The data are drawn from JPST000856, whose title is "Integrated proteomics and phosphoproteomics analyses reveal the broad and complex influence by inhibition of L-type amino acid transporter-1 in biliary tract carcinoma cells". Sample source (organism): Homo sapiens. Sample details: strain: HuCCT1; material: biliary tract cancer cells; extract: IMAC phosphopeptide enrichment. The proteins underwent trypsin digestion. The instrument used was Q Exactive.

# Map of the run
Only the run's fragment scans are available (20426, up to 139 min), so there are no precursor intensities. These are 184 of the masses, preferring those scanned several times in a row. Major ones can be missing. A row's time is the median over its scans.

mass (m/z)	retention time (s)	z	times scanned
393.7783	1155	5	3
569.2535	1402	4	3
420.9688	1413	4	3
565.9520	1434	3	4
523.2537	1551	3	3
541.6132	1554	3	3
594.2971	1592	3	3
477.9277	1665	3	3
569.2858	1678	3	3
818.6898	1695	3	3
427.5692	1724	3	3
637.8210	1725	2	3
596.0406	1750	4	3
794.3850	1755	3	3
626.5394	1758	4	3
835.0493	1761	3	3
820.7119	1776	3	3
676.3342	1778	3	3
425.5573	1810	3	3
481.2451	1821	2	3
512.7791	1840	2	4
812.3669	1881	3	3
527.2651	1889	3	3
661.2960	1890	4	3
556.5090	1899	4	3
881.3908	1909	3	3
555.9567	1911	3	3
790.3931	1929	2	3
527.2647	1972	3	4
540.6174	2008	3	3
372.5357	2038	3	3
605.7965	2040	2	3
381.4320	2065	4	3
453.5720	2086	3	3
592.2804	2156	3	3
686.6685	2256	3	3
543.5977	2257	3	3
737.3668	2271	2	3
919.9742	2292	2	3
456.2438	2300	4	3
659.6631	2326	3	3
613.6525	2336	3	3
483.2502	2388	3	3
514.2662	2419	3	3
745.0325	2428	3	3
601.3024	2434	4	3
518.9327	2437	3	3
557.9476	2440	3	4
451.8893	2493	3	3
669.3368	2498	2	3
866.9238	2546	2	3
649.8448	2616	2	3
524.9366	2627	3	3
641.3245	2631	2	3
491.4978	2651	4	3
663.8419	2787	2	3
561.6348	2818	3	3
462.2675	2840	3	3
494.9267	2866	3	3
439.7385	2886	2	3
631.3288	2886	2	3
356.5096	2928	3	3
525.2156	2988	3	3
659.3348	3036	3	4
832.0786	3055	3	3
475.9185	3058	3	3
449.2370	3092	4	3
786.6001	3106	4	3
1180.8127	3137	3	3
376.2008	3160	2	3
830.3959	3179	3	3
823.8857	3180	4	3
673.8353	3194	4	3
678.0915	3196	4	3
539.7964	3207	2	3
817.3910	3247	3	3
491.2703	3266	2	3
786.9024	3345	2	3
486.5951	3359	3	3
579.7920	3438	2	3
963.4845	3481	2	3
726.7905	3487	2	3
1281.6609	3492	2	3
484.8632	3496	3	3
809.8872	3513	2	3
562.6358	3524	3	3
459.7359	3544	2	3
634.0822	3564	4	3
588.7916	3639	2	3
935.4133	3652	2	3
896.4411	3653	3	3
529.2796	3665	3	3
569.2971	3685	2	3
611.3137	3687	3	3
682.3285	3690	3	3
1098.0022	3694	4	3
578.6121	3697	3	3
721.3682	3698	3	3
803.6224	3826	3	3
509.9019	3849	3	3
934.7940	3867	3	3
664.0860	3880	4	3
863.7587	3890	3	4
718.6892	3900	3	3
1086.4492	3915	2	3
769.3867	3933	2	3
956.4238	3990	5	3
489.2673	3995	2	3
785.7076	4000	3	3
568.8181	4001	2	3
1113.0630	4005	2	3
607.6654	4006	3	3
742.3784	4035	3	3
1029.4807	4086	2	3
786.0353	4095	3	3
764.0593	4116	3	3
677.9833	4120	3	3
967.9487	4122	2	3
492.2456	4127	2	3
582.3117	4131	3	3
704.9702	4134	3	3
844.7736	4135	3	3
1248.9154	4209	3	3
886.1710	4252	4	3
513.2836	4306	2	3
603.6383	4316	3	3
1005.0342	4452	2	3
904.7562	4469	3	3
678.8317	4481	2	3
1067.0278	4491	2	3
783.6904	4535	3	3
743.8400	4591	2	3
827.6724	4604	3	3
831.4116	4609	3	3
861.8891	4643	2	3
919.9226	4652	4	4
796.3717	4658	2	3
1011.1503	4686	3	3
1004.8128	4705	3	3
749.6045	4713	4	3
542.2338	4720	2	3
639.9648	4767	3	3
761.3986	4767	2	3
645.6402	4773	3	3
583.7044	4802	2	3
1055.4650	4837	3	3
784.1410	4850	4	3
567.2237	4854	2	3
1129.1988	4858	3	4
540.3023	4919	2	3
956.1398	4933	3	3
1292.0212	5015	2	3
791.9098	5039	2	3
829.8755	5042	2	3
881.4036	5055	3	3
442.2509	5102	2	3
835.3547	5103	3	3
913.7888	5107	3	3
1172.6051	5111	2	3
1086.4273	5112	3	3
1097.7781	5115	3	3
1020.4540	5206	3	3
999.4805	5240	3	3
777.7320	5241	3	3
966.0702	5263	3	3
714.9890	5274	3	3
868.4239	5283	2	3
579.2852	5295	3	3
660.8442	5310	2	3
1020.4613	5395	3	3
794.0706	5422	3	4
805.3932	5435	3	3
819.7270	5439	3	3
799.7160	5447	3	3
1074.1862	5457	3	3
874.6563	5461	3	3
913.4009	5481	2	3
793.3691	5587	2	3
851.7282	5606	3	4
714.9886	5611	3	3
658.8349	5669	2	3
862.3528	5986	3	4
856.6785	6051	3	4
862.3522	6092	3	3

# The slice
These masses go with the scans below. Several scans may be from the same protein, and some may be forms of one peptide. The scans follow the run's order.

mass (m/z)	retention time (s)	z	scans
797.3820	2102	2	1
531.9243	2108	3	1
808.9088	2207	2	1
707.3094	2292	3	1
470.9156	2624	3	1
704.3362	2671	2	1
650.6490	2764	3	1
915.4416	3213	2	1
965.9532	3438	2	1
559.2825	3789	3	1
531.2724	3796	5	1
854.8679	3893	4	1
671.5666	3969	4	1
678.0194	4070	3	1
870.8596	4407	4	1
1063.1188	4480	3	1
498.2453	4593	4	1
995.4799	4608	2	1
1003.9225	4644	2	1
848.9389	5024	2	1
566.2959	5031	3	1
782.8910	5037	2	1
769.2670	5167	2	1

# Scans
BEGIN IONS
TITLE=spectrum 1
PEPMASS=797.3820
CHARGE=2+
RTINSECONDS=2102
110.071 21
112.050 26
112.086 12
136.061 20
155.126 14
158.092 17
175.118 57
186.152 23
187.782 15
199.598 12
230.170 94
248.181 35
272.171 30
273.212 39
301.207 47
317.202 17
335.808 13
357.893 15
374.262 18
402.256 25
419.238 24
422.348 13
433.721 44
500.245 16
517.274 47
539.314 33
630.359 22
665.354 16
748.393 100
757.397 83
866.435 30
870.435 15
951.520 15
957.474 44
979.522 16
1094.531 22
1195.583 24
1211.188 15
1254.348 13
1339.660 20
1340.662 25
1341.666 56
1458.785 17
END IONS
Peak labels:
y1	175.118
y5	517.274
y6	630.359
b1	301.207
b2	402.256
b3	539.314
y1-NH3	158.092
y5-NH3	500.245
y10-H3PO4	957.474
y11-H3PO4	1094.531
y12-H3PO4	1195.583
b5-H2O	665.354
b7-H3PO4	866.435
b7-H3PO4++	433.721
b8-H3PO4	979.522
a1	273.212
a2	374.262
p-H3PO4++	748.393
immonium H	110.071
immonium R-NH3	112.086
intact tag	230.170
Best match: [TMT6plex]-ATHGSNS[Phospho]LPSSAR (moderate, 80%) / [TMT6plex]-ATHGS[Phospho]NSLPSSAR (very low, 15%)
Positional isomers that this scan does not fully resolve.
Source protein: Disks large homolog 5 (DLG5, Q8TDM6)

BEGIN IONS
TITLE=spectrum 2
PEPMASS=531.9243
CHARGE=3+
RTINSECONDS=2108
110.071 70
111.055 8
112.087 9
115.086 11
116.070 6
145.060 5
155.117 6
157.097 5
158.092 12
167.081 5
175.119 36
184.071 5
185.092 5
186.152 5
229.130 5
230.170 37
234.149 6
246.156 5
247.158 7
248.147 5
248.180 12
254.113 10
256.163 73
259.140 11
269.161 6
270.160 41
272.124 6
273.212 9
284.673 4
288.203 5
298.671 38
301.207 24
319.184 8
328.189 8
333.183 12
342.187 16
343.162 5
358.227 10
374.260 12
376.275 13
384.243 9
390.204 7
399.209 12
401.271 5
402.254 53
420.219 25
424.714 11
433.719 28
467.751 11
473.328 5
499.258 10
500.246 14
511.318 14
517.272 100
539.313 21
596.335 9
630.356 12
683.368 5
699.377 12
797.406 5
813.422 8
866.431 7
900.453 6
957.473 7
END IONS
Peak labels:
y1	175.119
y2	246.156
y4	420.219
y5	517.272
y5++	259.140
y6	630.356
b1	301.207
b2	402.254
b3	539.313
b3++	270.160
b4	596.335
b4++	298.671
b5	683.368
b5++	342.187
b6	797.406
b6++	399.209
y1-NH3	158.092
y2-NH3	229.130
y5-NH3	500.246
y7-H3PO4	699.377
y8-H3PO4	813.422
y9-H3PO4	900.453
y10-H3PO4	957.473
b2-H2O	384.243
b6-H2O++	390.204
b7-H3PO4	866.431
b7-H3PO4++	433.719
a1	273.212
a2	374.260
a3	511.318
int GS	145.060
int PS-CO	157.097
int PS-H2O	167.081
int PS	185.092
int PSS-H2O	254.113
int PSS	272.124
int PSSA	343.162
immonium H	110.071
immonium R-NH3	112.087
intact tag	230.170
Best match: [TMT6plex]-ATHGSNS[Phospho]LPSSAR (very high, 99%)
Source protein: Disks large homolog 5 (DLG5, Q8TDM6)

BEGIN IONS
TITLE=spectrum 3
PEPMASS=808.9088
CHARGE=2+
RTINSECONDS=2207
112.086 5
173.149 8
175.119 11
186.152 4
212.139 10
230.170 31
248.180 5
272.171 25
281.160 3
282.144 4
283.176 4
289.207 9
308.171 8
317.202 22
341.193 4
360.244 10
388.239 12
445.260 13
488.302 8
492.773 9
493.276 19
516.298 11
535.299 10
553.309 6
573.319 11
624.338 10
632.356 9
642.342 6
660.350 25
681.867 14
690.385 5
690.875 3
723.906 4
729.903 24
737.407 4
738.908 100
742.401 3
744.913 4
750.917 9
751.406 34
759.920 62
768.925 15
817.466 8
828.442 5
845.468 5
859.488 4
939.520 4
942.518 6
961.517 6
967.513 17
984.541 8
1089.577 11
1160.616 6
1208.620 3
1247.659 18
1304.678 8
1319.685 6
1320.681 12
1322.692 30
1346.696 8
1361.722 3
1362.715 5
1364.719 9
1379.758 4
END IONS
Peak labels:
y1	175.119
y2	272.171
b1	317.202
b2	388.239
b3	445.260
b4	516.298
b5	573.319
b6	660.350
b8	828.442
b9	984.541
b9++	492.773
y3-H3PO4	341.193
y5-H3PO4	535.299
y8-H3PO4	859.488
b6-H2O	642.342
b9-NH3	967.513
b12-H3PO4	1247.659
b12-H3PO4++	624.338
a1	289.207
a2	360.244
a4	488.302
a6	632.356
p-H3PO4++	759.920
immonium R-NH3	112.086
intact tag	230.170
Best match: [TMT6plex]-SAGAGSPARPPS[Phospho]PR (very high, 99%)
Source protein: U7 snRNA-associated Sm-like protein LSm11 (LSM11, P83369)

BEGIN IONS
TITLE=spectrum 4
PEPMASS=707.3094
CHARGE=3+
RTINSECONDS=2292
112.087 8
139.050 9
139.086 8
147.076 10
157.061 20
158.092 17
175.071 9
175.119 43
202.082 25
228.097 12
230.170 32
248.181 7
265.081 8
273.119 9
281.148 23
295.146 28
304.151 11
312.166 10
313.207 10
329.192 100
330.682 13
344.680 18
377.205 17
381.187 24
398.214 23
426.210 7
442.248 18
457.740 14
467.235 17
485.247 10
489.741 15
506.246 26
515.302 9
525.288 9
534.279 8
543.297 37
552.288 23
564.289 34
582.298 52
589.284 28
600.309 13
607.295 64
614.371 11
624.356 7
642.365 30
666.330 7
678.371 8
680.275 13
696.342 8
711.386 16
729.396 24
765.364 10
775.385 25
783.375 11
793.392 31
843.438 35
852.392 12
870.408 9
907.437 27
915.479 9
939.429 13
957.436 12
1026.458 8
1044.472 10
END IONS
Peak labels:
y1	175.119
y3	329.192
y6	680.275
b1	377.205
b2	506.246
b3	607.295
b5	793.392
b6	907.437
y1-NH3	158.092
y3-NH3	312.166
y4-H3PO4	398.214
y5-H3PO4	485.247
y6-H3PO4	582.298
y7-H3PO4	696.342
y8-H3PO4	783.375
y9-H3PO4	870.408
y10-H3PO4	957.436
y11-H3PO4	1044.472
b2-CH4SO	442.248
b3-CH4SO	543.297
b3-H2O	589.284
b4-CH4SO	642.365
b5-CH4SO	729.396
b5-H2O	775.385
b6-CH4SO	843.438
int SS-CO	147.076
int SS-H2O	157.061
int SS	175.071
int SN	202.082
int SNA	273.119
immonium R-NH3	112.087
intact tag	230.170
Best match: [TMT6plex]-M[Oxidation]ETVSNASSSSNPSS[Phospho]PGR (very high, 98%)
Source protein: Sister chromatid cohesion protein PDS5 homolog B (PDS5B, Q9NTI5)

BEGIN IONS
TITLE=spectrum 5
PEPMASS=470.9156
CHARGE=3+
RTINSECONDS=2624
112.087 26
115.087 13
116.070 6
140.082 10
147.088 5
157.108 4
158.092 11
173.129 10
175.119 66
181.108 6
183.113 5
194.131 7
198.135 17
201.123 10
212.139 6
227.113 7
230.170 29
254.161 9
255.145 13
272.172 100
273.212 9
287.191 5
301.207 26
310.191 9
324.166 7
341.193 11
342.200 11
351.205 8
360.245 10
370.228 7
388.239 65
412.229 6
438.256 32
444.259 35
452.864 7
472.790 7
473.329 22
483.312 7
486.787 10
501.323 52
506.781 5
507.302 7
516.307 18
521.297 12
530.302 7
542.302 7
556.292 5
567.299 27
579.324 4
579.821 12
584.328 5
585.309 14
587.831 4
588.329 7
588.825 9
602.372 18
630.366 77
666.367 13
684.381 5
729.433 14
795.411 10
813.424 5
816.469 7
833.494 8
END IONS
Peak labels:
y1	175.119
y2	272.172
b1	301.207
b2	388.239
b3	501.323
b4	630.366
b5	729.433
b6	816.469
b7++	486.787
y1-H2O	157.108
y1-NH3	158.092
y2-H2O	254.161
y2-NH3	255.145
y3-H3PO4	341.193
y5-H3PO4	584.328
y6-H3PO4++	342.200
y9-H3PO4++	506.781
b2-H2O	370.228
b3-H2O	483.312
b8-H3PO4++	521.297
a1	273.212
a2	360.245
a3	473.329
a4	602.372
p-H3PO4+++	438.256
int SL-CO	173.129
int SL-H2O	183.113
int SL	201.123
immonium R-NH3	112.087
intact tag	230.170
Best match: [TMT6plex]-ASLEVSRS[Phospho]PR (very high, 99%)
Source protein: Dolichol-phosphate mannosyltransferase subunit 1 (DPM1, O60762)

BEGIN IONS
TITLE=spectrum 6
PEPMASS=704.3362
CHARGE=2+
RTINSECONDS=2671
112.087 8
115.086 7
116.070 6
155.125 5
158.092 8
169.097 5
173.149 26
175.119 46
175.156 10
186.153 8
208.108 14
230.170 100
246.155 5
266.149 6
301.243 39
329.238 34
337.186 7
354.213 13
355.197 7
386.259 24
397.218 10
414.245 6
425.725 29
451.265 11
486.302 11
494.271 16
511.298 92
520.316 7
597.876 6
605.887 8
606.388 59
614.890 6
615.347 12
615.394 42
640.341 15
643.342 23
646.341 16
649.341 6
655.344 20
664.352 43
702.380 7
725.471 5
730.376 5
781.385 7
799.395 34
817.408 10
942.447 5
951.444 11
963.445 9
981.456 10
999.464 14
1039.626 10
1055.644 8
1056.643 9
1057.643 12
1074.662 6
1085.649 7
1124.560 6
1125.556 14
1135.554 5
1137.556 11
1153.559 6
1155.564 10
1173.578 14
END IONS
Peak labels:
y1	175.119
y2	246.155
y4	414.245
y5	511.298
b1	329.238
b2	386.259
b4	643.342
b5	730.376
y1-NH3	158.092
y4-NH3	397.218
y5-NH3	494.271
y10-H3PO4	981.456
b6-H3PO4	799.395
a1	301.243
a4	615.347
a5	702.380
p-H3PO4++	655.344
int PPA	266.149
int PPAA	337.186
immonium R-NH3	112.087
intact tag	230.170
Best match: [TMT6plex]-VGPC[Carbamidomethyl]SS[Phospho]PPAAR (very high, 98%)
Source protein: Disks large homolog 5 (DLG5, Q8TDM6)

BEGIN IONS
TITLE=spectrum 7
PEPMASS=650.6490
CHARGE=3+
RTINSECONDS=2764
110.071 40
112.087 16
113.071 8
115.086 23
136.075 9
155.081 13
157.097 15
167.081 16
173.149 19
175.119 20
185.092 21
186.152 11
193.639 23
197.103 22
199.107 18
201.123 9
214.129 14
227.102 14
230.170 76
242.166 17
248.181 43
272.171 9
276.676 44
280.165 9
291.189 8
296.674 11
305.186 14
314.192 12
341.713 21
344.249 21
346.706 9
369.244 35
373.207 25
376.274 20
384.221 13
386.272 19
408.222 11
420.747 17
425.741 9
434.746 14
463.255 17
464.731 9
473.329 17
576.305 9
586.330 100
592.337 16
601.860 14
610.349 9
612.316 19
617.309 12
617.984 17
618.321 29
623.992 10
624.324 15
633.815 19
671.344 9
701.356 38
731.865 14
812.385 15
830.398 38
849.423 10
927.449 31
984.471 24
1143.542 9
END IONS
Peak labels:
y4	373.207
y6	586.330
y7	701.356
y8	830.398
y9	927.449
y10	984.471
b1	386.272
b1++	193.639
b2++	242.166
y8-H2O	812.385
b3-H3PO4++	276.676
b4-H3PO4++	305.186
b6-H3PO4++	384.221
b7-H3PO4++	434.746
b8-H3PO4++	463.255
b10-H3PO4++	576.305
b11-H3PO4++	633.815
p-H3PO4+++	617.984
immonium R-NH3	112.087
intact tag	230.170
p-H3PO4+++ M+1	618.321
Best match: [TMT6plex]-RPS[Phospho]GTGTGPEDGRPSLG (moderate, 75%) / [TMT6plex]-RPSGT[Phospho]GTGPEDGRPSLG (very low, 20%)
Positional isomers that this scan does not fully resolve.
Source protein: PDZ and LIM domain protein 4 (PDLIM4, P50479)

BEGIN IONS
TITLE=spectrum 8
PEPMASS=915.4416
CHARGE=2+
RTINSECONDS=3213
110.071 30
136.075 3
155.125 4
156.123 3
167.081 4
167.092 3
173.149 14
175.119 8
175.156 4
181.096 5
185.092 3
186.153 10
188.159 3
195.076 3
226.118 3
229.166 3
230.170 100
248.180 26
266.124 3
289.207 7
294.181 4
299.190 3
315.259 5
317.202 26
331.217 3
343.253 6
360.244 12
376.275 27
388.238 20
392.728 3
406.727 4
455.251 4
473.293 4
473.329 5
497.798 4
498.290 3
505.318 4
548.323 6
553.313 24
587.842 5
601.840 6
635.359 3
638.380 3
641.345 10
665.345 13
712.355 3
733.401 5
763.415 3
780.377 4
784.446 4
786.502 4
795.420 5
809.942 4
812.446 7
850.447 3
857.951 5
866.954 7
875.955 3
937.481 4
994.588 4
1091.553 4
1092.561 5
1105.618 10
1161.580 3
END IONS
Peak labels:
y1	376.275
y2	505.318
y3	665.345
y4	780.377
y7	1091.553
b1	317.202
b2	388.238
b5-H3PO4	641.345
a1	289.207
a2	360.244
intact tag	230.170
y7 M+1	1092.561
Best match: [TMT6plex]-SAPSS[Phospho]PTLDC[Carbamidomethyl]EK[TMT6plex] (moderate, 75%) / [TMT6plex]-SAPS[Phospho]SPTLDC[Carbamidomethyl]EK[TMT6plex] (very low, 20%)
Positional isomers that this scan does not fully resolve.
Source protein: Nuclear distribution protein nudE-like 1 (NDEL1, Q9GZM8)

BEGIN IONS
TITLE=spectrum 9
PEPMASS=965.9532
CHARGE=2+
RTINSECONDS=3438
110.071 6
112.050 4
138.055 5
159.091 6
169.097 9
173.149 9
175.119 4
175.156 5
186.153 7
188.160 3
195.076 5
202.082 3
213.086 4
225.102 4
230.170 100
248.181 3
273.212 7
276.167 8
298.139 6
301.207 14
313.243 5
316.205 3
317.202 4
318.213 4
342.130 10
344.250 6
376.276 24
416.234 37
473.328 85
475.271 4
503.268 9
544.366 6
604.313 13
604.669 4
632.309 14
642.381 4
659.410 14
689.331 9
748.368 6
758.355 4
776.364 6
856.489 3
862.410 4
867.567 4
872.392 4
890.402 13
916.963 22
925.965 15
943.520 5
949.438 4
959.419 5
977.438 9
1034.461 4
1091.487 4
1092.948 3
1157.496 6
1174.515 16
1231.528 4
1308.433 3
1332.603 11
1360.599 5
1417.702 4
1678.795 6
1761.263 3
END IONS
Peak labels:
y1	376.276
y2	473.328
y3	659.410
b1	301.207
b2	416.234
b3	503.268
b4	632.309
b5	689.331
b6	776.364
b7	890.402
b8	977.438
b9	1034.461
b10	1091.487
y3-NH3	642.381
y6-H3PO4	856.489
y7-H3PO4	943.520
y12-H3PO4	1417.702
b6-H2O	758.355
b7-H2O	872.392
b8-H2O	959.419
b11-H3PO4	1174.515
b12-H3PO4	1360.599
a1	273.212
a3	475.271
a4	604.313
a6	748.368
a7	862.410
a8	949.438
p-H3PO4++	916.963
int SN	202.082
immonium W	159.091
intact tag	230.170
Best match: [TMT6plex]-ADSEGSNSGGT[Phospho]WPK[TMT6plex] (very high, 99%)
Source protein: Disks large homolog 5 (DLG5, Q8TDM6)

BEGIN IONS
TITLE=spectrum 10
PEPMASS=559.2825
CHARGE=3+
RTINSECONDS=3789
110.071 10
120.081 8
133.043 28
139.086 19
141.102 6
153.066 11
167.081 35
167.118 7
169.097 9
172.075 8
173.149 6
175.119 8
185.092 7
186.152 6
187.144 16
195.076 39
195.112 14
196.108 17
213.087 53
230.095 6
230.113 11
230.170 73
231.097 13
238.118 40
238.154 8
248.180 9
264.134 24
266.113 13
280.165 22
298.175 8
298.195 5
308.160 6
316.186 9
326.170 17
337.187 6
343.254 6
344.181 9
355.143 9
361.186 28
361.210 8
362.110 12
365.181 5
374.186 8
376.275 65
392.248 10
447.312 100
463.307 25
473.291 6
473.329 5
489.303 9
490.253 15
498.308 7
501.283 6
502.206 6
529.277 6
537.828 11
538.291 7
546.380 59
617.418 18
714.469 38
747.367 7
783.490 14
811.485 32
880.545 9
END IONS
Peak labels:
y1	376.275
y2	447.312
y3	546.380
y4	617.418
y5	714.469
y8++	538.291
b2	231.097
b3	344.181
y6-H3PO4	783.490
y6-H3PO4++	392.248
y7-H3PO4	880.545
y8-H3PO4++	489.303
y9-H3PO4++	537.828
b2-H2O	213.087
b3-H2O	326.170
a3	316.186
int C[Carbamidomethyl]PP	355.143
int PPS[Phospho]	362.110
immonium C(cam)	133.043
intact tag	230.170
Best match: [Acetyl]-STLC[Carbamidomethyl]PPPS[Phospho]PAVAK[TMT6plex] (very high, 99%)
Source protein: Guanine nucleotide exchange factor C9orf72 (C9orf72, Q96LT7)

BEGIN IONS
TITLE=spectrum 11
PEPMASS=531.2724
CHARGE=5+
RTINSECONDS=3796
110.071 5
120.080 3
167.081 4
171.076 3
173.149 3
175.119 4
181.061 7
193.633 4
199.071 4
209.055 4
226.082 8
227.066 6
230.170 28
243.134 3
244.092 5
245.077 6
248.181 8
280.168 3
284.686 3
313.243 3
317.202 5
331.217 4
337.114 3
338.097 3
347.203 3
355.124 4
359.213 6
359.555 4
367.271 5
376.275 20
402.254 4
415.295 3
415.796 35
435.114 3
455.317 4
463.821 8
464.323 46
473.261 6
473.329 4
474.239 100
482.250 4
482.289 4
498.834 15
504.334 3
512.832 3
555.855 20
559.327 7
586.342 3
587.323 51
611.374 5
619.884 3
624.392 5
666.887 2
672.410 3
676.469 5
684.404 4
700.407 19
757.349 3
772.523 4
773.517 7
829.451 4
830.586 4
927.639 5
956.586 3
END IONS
Peak labels:
y1	376.275
y2++	367.271
y3	830.586
y3++	415.796
y4	927.639
y4++	464.323
b1	359.213
b2	474.239
b3	587.323
b4	700.407
b5	829.451
y5-H3PO4++	498.834
y6-H3PO4++	555.855
y7-H3PO4++	619.884
y8-H3PO4++	684.404
a1	331.217
a3	559.327
a4	672.410
int EN-H2O	226.082
int ED-H2O	227.066
int LE	243.134
int EN	244.092
int ED	245.077
int PK[TMT6plex]	455.317
intact tag	230.170
Best match: [TMT6plex]-EDILENEDEQNS[Phospho]PPK[TMT6plex]K[TMT6plex] (very high, 99%)
Source protein: Sister chromatid cohesion protein PDS5 homolog B (PDS5B, Q9NTI5)

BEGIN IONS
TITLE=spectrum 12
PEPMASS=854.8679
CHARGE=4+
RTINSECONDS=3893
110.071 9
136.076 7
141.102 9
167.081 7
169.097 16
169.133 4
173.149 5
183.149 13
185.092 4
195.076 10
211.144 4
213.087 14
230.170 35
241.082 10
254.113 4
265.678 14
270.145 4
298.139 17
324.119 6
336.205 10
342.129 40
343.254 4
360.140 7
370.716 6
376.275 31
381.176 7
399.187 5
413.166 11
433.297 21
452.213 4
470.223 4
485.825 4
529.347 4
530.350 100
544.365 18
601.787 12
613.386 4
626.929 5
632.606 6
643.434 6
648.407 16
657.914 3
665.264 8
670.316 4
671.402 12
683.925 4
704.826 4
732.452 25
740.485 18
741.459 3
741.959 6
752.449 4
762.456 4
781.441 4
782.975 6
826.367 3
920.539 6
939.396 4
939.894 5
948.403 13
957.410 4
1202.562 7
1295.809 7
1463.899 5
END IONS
Peak labels:
y1	376.275
y2	433.297
y3	530.350
y3++	265.678
y4	643.434
y5	740.485
b4	671.402
b4++	336.205
b5-H3PO4++	370.716
b9-H3PO4	1202.562
b9-H3PO4++	601.787
b10-H3PO4++	670.316
b15-H3PO4++	957.410
immonium H	110.071
immonium Y	136.076
intact tag	230.170
Best match: [TMT6plex]-GRLDS[Phospho]SEMDHSENEDYTM[Oxidation]SS[Phospho]PLPGK[TMT6plex] (low, 45%) / [TMT6plex]-GRLDS[Phospho]SEMDHSENEDYTM[Oxidation]S[Phospho]SPLPGK[TMT6plex] (very low, 10%) / [TMT6plex]-GRLDS[Phospho]SEMDHSENEDY[Phospho]TM[Oxidation]SSPLPGK[TMT6plex] (very low, 10%) / [TMT6plex]-GRLDS[Phospho]SEMDHSENEDYT[Phospho]M[Oxidation]SSPLPGK[TMT6plex] (very low, 5%)
Positional isomers that this scan does not fully resolve.
Source protein: Sister chromatid cohesion protein PDS5 homolog B (PDS5B, Q9NTI5), if the peptide is right

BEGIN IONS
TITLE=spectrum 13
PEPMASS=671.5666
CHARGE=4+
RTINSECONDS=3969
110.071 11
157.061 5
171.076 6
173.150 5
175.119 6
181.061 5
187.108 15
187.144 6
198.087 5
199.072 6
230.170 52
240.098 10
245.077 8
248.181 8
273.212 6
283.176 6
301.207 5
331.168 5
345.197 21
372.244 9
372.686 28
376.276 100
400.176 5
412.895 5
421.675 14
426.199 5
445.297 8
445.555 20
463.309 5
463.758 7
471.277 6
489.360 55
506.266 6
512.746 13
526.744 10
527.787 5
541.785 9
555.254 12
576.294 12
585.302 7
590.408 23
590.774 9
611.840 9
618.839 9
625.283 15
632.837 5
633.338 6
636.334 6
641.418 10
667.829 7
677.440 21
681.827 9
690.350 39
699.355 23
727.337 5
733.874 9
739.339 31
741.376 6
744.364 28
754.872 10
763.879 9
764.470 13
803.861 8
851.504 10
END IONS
Peak labels:
y1	376.276
y2	489.360
y3	590.408
y4	677.440
y5	764.470
y6	851.504
b1	345.197
b3++	331.168
b4++	421.675
b6++	526.744
b7++	555.254
b8++	590.774
b4-H3PO4	744.364
b4-H3PO4++	372.686
b7-H3PO4++	506.266
b8-H3PO4++	541.785
b9-H3PO4++	625.283
b10-H3PO4++	681.827
b11-H3PO4++	739.339
b12-H3PO4++	803.861
a3	633.338
int DE	245.077
intact tag	230.170
Best match: [TMT6plex]-DC[Carbamidomethyl]RT[Phospho]PLGAS[Phospho]LDEQSSSTLK[TMT6plex] (very high, 98%)
Source protein: Protein ITPRID2 (ITPRID2, P28290)

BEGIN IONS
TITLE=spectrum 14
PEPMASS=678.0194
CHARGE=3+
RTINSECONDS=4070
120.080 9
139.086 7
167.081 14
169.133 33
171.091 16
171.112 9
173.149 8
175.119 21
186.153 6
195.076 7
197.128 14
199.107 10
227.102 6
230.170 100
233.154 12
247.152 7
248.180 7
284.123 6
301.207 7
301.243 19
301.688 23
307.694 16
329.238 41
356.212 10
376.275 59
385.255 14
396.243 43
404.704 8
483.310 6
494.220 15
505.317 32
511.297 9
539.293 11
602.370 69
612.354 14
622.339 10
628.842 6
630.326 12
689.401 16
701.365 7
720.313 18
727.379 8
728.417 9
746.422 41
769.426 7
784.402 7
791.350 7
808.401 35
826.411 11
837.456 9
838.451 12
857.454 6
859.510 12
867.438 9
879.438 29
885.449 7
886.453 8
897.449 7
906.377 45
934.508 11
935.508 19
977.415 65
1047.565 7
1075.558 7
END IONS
Peak labels:
y1	376.275
y2	505.317
y3	602.370
y3++	301.688
y4	689.401
y5	746.422
y6	859.510
b2	494.220
b4	720.313
b5	791.350
b6	906.377
b7	977.415
y5-H2O	728.417
b2-H3PO4	396.243
b4-H3PO4	622.339
b6-H3PO4	808.401
b7-H3PO4	879.438
b9-H3PO4	1075.558
int PV-CO	169.133
int LG	171.112
int PV	197.128
int PE-CO	199.107
int PE	227.102
int DAP	284.123
intact tag	230.170
Best match: [TMT6plex]-PS[Phospho]PEADAPVLGSPEK[TMT6plex] (very high, 99%)
Source protein: Protein CASC3 (CASC3, O15234)

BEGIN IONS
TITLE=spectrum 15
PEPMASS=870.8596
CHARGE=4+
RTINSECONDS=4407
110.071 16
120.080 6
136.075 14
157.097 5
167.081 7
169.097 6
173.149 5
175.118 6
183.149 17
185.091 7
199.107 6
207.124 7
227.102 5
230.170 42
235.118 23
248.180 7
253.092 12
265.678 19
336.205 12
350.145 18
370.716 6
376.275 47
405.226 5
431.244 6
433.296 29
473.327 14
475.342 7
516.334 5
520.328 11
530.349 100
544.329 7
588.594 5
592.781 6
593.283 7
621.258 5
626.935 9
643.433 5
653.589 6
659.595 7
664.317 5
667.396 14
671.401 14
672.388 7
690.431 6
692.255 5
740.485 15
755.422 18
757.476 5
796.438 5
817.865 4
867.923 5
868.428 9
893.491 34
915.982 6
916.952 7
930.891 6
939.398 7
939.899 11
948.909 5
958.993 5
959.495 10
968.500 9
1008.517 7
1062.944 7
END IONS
Peak labels:
y1	376.275
y2	433.296
y3	530.349
y3++	265.678
y4	643.433
y5	740.485
b4	671.401
b4++	336.205
b5-H2O++	370.716
immonium H	110.071
immonium Y	136.075
intact tag	230.170
Best match: [TMT6plex]-GRLDSSEMDHSENEDY[Phospho]TMS[Phospho]S[Phospho]PLPGK[TMT6plex] (very low, 10%) / [TMT6plex]-GRLDS[Phospho]SEMDHS[Phospho]ENEDYTMSS[Phospho]PLPGK[TMT6plex] (very low, 10%) / [TMT6plex]-GRLDSSEMDHSENEDYT[Phospho]MS[Phospho]S[Phospho]PLPGK[TMT6plex] (very low, 5%) / [TMT6plex]-GRLDS[Phospho]S[Phospho]EMDHS[Phospho]ENEDYTMSSPLPGK[TMT6plex] (very low, 5%)
Positional isomers that this scan does not fully resolve.
Source protein: Sister chromatid cohesion protein PDS5 homolog B (PDS5B, Q9NTI5), if the peptide is right

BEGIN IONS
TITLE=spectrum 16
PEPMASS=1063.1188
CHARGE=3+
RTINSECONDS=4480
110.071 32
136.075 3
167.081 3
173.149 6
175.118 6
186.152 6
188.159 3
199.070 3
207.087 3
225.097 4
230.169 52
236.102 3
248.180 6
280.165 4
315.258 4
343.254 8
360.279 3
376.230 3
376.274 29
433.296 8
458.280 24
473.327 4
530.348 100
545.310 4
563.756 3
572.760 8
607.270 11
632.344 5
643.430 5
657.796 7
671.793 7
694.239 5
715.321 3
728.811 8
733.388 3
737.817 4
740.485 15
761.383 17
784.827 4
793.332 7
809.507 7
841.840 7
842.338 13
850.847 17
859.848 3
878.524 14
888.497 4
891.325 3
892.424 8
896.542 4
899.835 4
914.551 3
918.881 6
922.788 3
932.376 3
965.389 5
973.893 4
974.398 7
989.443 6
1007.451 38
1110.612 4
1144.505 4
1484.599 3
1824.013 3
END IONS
Peak labels:
y1	376.274
y2	433.296
y3	530.348
y4	643.430
y5	740.485
b1	343.254
b2	458.280
b3	545.310
b4	632.344
b5	761.383
b6	892.424
b7	1007.451
b8	1144.505
b8++	572.760
b13++	899.835
y6-H3PO4	809.507
y7-H3PO4	896.542
b7-H2O	989.443
b8-H2O++	563.756
b9-H3PO4++	607.270
b10-H3PO4++	671.793
b11-H3PO4++	728.811
b12-H3PO4++	793.332
b13-H3PO4++	850.847
b13-NH3++	891.325
b14-H3PO4++	932.376
a1	315.258
a5	733.388
immonium H	110.071
immonium Y	136.075
intact tag	230.169
Best match: [TMT6plex]-LDSSEMDHS[Phospho]ENEDYTMSS[Phospho]PLPGK[TMT6plex] (moderate, 80%) / [TMT6plex]-LDSSEMDHS[Phospho]ENEDYT[Phospho]MSSPLPGK[TMT6plex] (very low, 10%)
Positional isomers that this scan does not fully resolve.
Source protein: Sister chromatid cohesion protein PDS5 homolog B (PDS5B, Q9NTI5)

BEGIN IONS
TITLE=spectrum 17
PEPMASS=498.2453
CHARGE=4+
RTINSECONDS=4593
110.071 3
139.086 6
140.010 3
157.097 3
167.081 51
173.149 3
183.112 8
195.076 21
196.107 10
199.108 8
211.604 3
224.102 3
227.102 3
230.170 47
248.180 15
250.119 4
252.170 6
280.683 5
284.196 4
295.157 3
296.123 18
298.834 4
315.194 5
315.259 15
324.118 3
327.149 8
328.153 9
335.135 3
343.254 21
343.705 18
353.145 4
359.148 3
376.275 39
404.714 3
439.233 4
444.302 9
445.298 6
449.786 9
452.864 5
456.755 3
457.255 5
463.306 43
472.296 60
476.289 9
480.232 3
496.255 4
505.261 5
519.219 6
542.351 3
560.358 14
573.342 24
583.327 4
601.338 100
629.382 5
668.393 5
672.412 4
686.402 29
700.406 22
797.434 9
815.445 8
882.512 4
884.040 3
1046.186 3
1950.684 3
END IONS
Peak labels:
y1	376.275
y2	463.306
y3	560.358
y3++	280.683
b1	343.254
b2	472.296
b3	601.338
b4	700.406
y2-H2O	445.298
y3-H2O	542.351
y4-H3PO4	629.382
y4-H3PO4++	315.194
y5-H3PO4	686.402
y5-H3PO4++	343.705
y6-H3PO4	815.445
y7-H3PO4++	456.755
b3-H2O	583.327
b6-H3PO4	882.512
a1	315.259
a2	444.302
a3	573.342
a4	672.412
int PE-CO	199.108
int PE	227.102
intact tag	230.170
Best match: [TMT6plex]-IEEVLS[Phospho]PEGS[Phospho]PSK[TMT6plex] (very high, 99%)
Source protein: Gamma-adducin (ADD3, Q9UEY8)

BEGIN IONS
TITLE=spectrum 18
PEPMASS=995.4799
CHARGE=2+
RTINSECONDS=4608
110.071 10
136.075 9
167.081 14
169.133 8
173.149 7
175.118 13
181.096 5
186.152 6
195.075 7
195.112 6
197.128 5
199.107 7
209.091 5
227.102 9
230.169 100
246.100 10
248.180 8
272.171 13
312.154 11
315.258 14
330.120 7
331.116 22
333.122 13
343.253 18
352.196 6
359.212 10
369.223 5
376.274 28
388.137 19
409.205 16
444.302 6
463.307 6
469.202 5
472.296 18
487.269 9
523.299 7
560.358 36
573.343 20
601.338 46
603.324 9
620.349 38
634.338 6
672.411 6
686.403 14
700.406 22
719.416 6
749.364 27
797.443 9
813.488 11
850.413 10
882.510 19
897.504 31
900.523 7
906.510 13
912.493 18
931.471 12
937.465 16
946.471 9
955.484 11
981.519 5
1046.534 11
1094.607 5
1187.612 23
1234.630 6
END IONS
Same neutral mass as scan 17, in a different charge state and at about the same time. The peaks in common include that scan's b1, b2, b3, b4, y1, y2 and y3.
Peak labels:
y1	376.274
y2	463.307
y3	560.358
b1	343.253
b2	472.296
b3	601.338
b4	700.406
b5	813.488
y5-H3PO4	686.403
y7-H3PO4	912.493
b6-H3PO4	882.510
a1	315.258
a2	444.302
a3	573.343
a4	672.411
intact tag	230.169
Best match: [TMT6plex]-IEEVLS[Phospho]PEGS[Phospho]PSK[TMT6plex] (very high, 99%)
Source protein: Gamma-adducin (ADD3, Q9UEY8)

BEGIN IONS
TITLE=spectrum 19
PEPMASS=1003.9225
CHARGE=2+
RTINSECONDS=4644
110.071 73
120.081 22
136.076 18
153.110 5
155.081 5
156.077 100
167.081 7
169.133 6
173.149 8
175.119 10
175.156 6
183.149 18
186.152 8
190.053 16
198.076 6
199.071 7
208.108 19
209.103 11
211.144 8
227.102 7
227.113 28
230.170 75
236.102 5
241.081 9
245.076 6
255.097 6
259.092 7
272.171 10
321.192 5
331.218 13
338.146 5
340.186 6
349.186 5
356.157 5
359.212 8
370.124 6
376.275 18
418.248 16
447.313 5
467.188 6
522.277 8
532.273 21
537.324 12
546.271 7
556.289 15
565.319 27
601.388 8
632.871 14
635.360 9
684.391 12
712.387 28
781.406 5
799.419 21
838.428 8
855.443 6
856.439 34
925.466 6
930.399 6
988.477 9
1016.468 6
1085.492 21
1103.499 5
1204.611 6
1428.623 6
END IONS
Peak labels:
y1	156.077
y2	227.113
y3	356.157
b1	331.218
b2	418.248
b3	565.319
b4	712.387
b5	799.419
b6	856.439
b7	1016.468
y2-H2O	209.103
y3-H2O	338.146
y4-H2O	467.188
b5-H2O	781.406
b6-H2O	838.428
b8-H3PO4	1085.492
a3	537.324
a4	684.391
a7	988.477
int PI-CO	183.149
int PI	211.144
int EE-H2O	241.081
int EE	259.092
int PIE	340.186
immonium H	110.071
immonium F	120.081
intact tag	230.170
Best match: [TMT6plex]-TSFFSGC[Carbamidomethyl]S[Phospho]PIEEEAH (very high, 99%)
Source protein: Chromosome-associated kinesin KIF4A (KIF4A, O95239) (or a close relative)

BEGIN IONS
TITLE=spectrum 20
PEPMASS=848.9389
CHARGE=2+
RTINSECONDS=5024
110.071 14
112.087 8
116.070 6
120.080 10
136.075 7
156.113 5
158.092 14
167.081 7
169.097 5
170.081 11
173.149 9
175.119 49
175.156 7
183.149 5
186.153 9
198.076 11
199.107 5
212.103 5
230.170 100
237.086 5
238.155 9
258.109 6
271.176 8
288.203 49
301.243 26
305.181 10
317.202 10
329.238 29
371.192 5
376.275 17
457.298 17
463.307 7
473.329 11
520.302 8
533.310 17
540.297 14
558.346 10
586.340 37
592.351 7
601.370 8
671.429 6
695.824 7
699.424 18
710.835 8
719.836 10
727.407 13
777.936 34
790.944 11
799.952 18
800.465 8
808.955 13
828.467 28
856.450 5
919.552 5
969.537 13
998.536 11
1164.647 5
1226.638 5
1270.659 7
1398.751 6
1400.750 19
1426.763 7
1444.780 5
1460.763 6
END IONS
Peak labels:
y1	175.119
y2	288.203
y5	601.370
b1	329.238
b2	457.298
b3	586.340
b4	699.424
b5	828.467
y1-NH3	158.092
y2-NH3	271.176
y11-H3PO4	1270.659
b7-H3PO4	998.536
a1	301.243
a3	558.346
a4	671.429
p-H3PO4++	799.952
int QEL	371.192
immonium R-NH3	112.087
intact tag	230.170
Best match: [TMT6plex]-VQELETS[Phospho]LAELR (moderate, 75%) / [TMT6plex]-VQELET[Phospho]SLAELR (very low, 20%)
Positional isomers that this scan does not fully resolve.
Source protein: Golgin subfamily A member 2 (GOLGA2, Q08379)

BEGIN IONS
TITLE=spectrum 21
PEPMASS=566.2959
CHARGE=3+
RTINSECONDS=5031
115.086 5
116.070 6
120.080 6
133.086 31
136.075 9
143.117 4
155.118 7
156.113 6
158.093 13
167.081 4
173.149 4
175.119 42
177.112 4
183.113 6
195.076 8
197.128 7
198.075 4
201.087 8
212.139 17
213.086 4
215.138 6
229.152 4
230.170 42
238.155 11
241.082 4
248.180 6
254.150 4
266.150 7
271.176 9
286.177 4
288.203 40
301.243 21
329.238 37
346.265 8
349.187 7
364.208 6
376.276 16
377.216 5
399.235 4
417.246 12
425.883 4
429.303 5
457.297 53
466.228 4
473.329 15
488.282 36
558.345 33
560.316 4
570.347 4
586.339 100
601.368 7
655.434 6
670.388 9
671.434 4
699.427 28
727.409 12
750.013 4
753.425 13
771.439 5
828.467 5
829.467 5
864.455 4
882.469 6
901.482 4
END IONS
Peak labels:
y1	175.119
y2	288.203
y3	417.246
y4	488.282
y5	601.368
b1	329.238
b2	457.297
b3	586.339
b4	699.427
b5	828.467
y1-NH3	158.093
y2-NH3	271.176
y3-H2O	399.235
y6-H3PO4	670.388
y7-H3PO4	771.439
a1	301.243
a2	429.303
a3	558.345
int AE	201.087
intact tag	230.170
b5 M+1	829.467
Best match: [TMT6plex]-VQELETS[Phospho]LAELR (moderate, 75%) / [TMT6plex]-VQELET[Phospho]SLAELR (very low, 25%)
Positional isomers that this scan does not fully resolve.
Source protein: Golgin subfamily A member 2 (GOLGA2, Q08379)

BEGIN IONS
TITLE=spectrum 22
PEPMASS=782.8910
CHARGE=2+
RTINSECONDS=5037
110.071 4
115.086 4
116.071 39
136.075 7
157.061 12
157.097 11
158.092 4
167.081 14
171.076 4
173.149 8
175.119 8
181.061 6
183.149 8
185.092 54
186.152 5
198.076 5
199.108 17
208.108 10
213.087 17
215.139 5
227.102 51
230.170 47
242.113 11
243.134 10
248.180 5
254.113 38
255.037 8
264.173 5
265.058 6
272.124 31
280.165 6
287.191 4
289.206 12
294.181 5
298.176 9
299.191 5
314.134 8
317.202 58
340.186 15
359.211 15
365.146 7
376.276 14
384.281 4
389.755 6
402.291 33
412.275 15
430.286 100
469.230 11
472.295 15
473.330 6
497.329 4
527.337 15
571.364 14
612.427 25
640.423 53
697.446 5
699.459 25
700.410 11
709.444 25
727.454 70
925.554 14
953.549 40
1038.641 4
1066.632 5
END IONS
Peak labels:
y1	116.071
b1	317.202
b2	430.286
b3	527.337
b4	640.423
b5	727.454
b7	953.549
b8	1066.632
y2-H3PO4	185.092
y2-H2O	265.058
y3-H3PO4	272.124
b2-H2O	412.275
b5-H2O	709.444
a1	289.206
a2	402.291
a4	612.427
a5	699.459
a7	925.554
a8	1038.641
int PE-CO	199.108
int EL-CO	215.139
int PE	227.102
int EL	243.134
int SS[Phospho]	255.037
int PLS-H2O	280.165
int PLS	298.176
int SPE	314.134
int PEL	340.186
int PELE	469.230
intact tag	230.170
Best match: [TMT6plex]-SLPLSPELESS[Phospho]P (high, 90%) / [TMT6plex]-SLPLSPELES[Phospho]SP (very low, 5%)
Positional isomers that this scan does not fully resolve.
Source protein: Serine/threonine-protein kinase MRCK gamma (CDC42BPG, Q6DT37)

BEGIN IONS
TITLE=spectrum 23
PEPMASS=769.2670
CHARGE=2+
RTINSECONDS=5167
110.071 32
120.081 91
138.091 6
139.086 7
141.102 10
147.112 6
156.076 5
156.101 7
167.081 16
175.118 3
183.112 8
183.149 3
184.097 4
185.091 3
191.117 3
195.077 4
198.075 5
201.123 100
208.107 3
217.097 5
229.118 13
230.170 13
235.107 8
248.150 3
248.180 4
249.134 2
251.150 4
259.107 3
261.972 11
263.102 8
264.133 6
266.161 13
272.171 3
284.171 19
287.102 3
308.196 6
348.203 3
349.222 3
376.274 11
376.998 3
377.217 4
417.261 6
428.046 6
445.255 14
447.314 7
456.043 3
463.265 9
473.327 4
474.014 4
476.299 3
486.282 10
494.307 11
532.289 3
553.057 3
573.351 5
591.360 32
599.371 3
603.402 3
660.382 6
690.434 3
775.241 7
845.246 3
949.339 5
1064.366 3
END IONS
Peak labels: none
Best match: none found

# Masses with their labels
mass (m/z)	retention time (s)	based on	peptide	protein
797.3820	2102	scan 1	[TMT6plex]-ATHGSNS[Phospho]LPSSAR (site uncertain)	DLG5
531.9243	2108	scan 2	[TMT6plex]-ATHGSNS[Phospho]LPSSAR	DLG5
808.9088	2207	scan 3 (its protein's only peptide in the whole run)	[TMT6plex]-SAGAGSPARPPS[Phospho]PR	LSM11 (rests on one peptide)
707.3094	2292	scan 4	[TMT6plex]-M[Oxidation]ETVSNASSSSNPSS[Phospho]PGR	PDS5B
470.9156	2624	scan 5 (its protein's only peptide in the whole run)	[TMT6plex]-ASLEVSRS[Phospho]PR	DPM1 (rests on one peptide)
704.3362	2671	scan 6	[TMT6plex]-VGPC[Carbamidomethyl]SS[Phospho]PPAAR	DLG5
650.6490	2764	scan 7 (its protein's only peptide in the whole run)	[TMT6plex]-RPS[Phospho]GTGTGPEDGRPSLG (site uncertain)	PDLIM4 (rests on one peptide)
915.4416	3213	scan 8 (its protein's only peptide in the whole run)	[TMT6plex]-SAPSS[Phospho]PTLDC[Carbamidomethyl]EK[TMT6plex] (site uncertain)	NDEL1 (rests on one peptide)
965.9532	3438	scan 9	[TMT6plex]-ADSEGSNSGGT[Phospho]WPK[TMT6plex]	DLG5
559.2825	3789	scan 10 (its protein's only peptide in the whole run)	[Acetyl]-STLC[Carbamidomethyl]PPPS[Phospho]PAVAK[TMT6plex]	C9orf72 (rests on one peptide)
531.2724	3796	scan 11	[TMT6plex]-EDILENEDEQNS[Phospho]PPK[TMT6plex]K[TMT6plex]	PDS5B
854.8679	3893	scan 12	[TMT6plex]-GRLDS[Phospho]SEMDHSENEDYTM[Oxidation]SS[Phospho]PLPGK[TMT6plex] (only a guess)	PDS5B, if the peptide is right
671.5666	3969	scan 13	[TMT6plex]-DC[Carbamidomethyl]RT[Phospho]PLGAS[Phospho]LDEQSSSTLK[TMT6plex]	ITPRID2
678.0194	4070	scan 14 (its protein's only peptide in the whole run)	[TMT6plex]-PS[Phospho]PEADAPVLGSPEK[TMT6plex]	CASC3 (rests on one peptide)
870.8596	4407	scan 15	[TMT6plex]-GRLDSSEMDHSENEDY[Phospho]TMS[Phospho]S[Phospho]PLPGK[TMT6plex] (only a guess)	PDS5B, if the peptide is right
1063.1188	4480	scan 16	[TMT6plex]-LDSSEMDHS[Phospho]ENEDYTMSS[Phospho]PLPGK[TMT6plex] (site uncertain)	PDS5B
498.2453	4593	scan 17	[TMT6plex]-IEEVLS[Phospho]PEGS[Phospho]PSK[TMT6plex]	ADD3
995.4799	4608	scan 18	[TMT6plex]-IEEVLS[Phospho]PEGS[Phospho]PSK[TMT6plex]	ADD3
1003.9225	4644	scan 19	[TMT6plex]-TSFFSGC[Carbamidomethyl]S[Phospho]PIEEEAH	KIF4A (or a close relative)
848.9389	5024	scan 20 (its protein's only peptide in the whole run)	[TMT6plex]-VQELETS[Phospho]LAELR (site uncertain)	GOLGA2 (rests on one peptide)
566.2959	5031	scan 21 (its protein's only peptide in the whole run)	[TMT6plex]-VQELETS[Phospho]LAELR (site uncertain)	GOLGA2 (rests on one peptide)
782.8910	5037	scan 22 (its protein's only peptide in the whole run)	[TMT6plex]-SLPLSPELESS[Phospho]P (site uncertain)	CDC42BPG (rests on one peptide)
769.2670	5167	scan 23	not assigned	-

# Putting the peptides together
- Scans 1, 2, 6 and 9: 3 peptides of Disks large homolog 5 (DLG5, Q8TDM6). These scans cover residues 936-949, 1204-1214 and 1248-1260 of its 1919 residues.
- Scans 4, 11 and 16: 3 peptides of Sister chromatid cohesion protein PDS5 homolog B (PDS5B, Q9NTI5). These scans cover residues 1152-1169, 1174-1196 and 1272-1287 of its 1447 residues. Scans 12 and 15 may belong here too.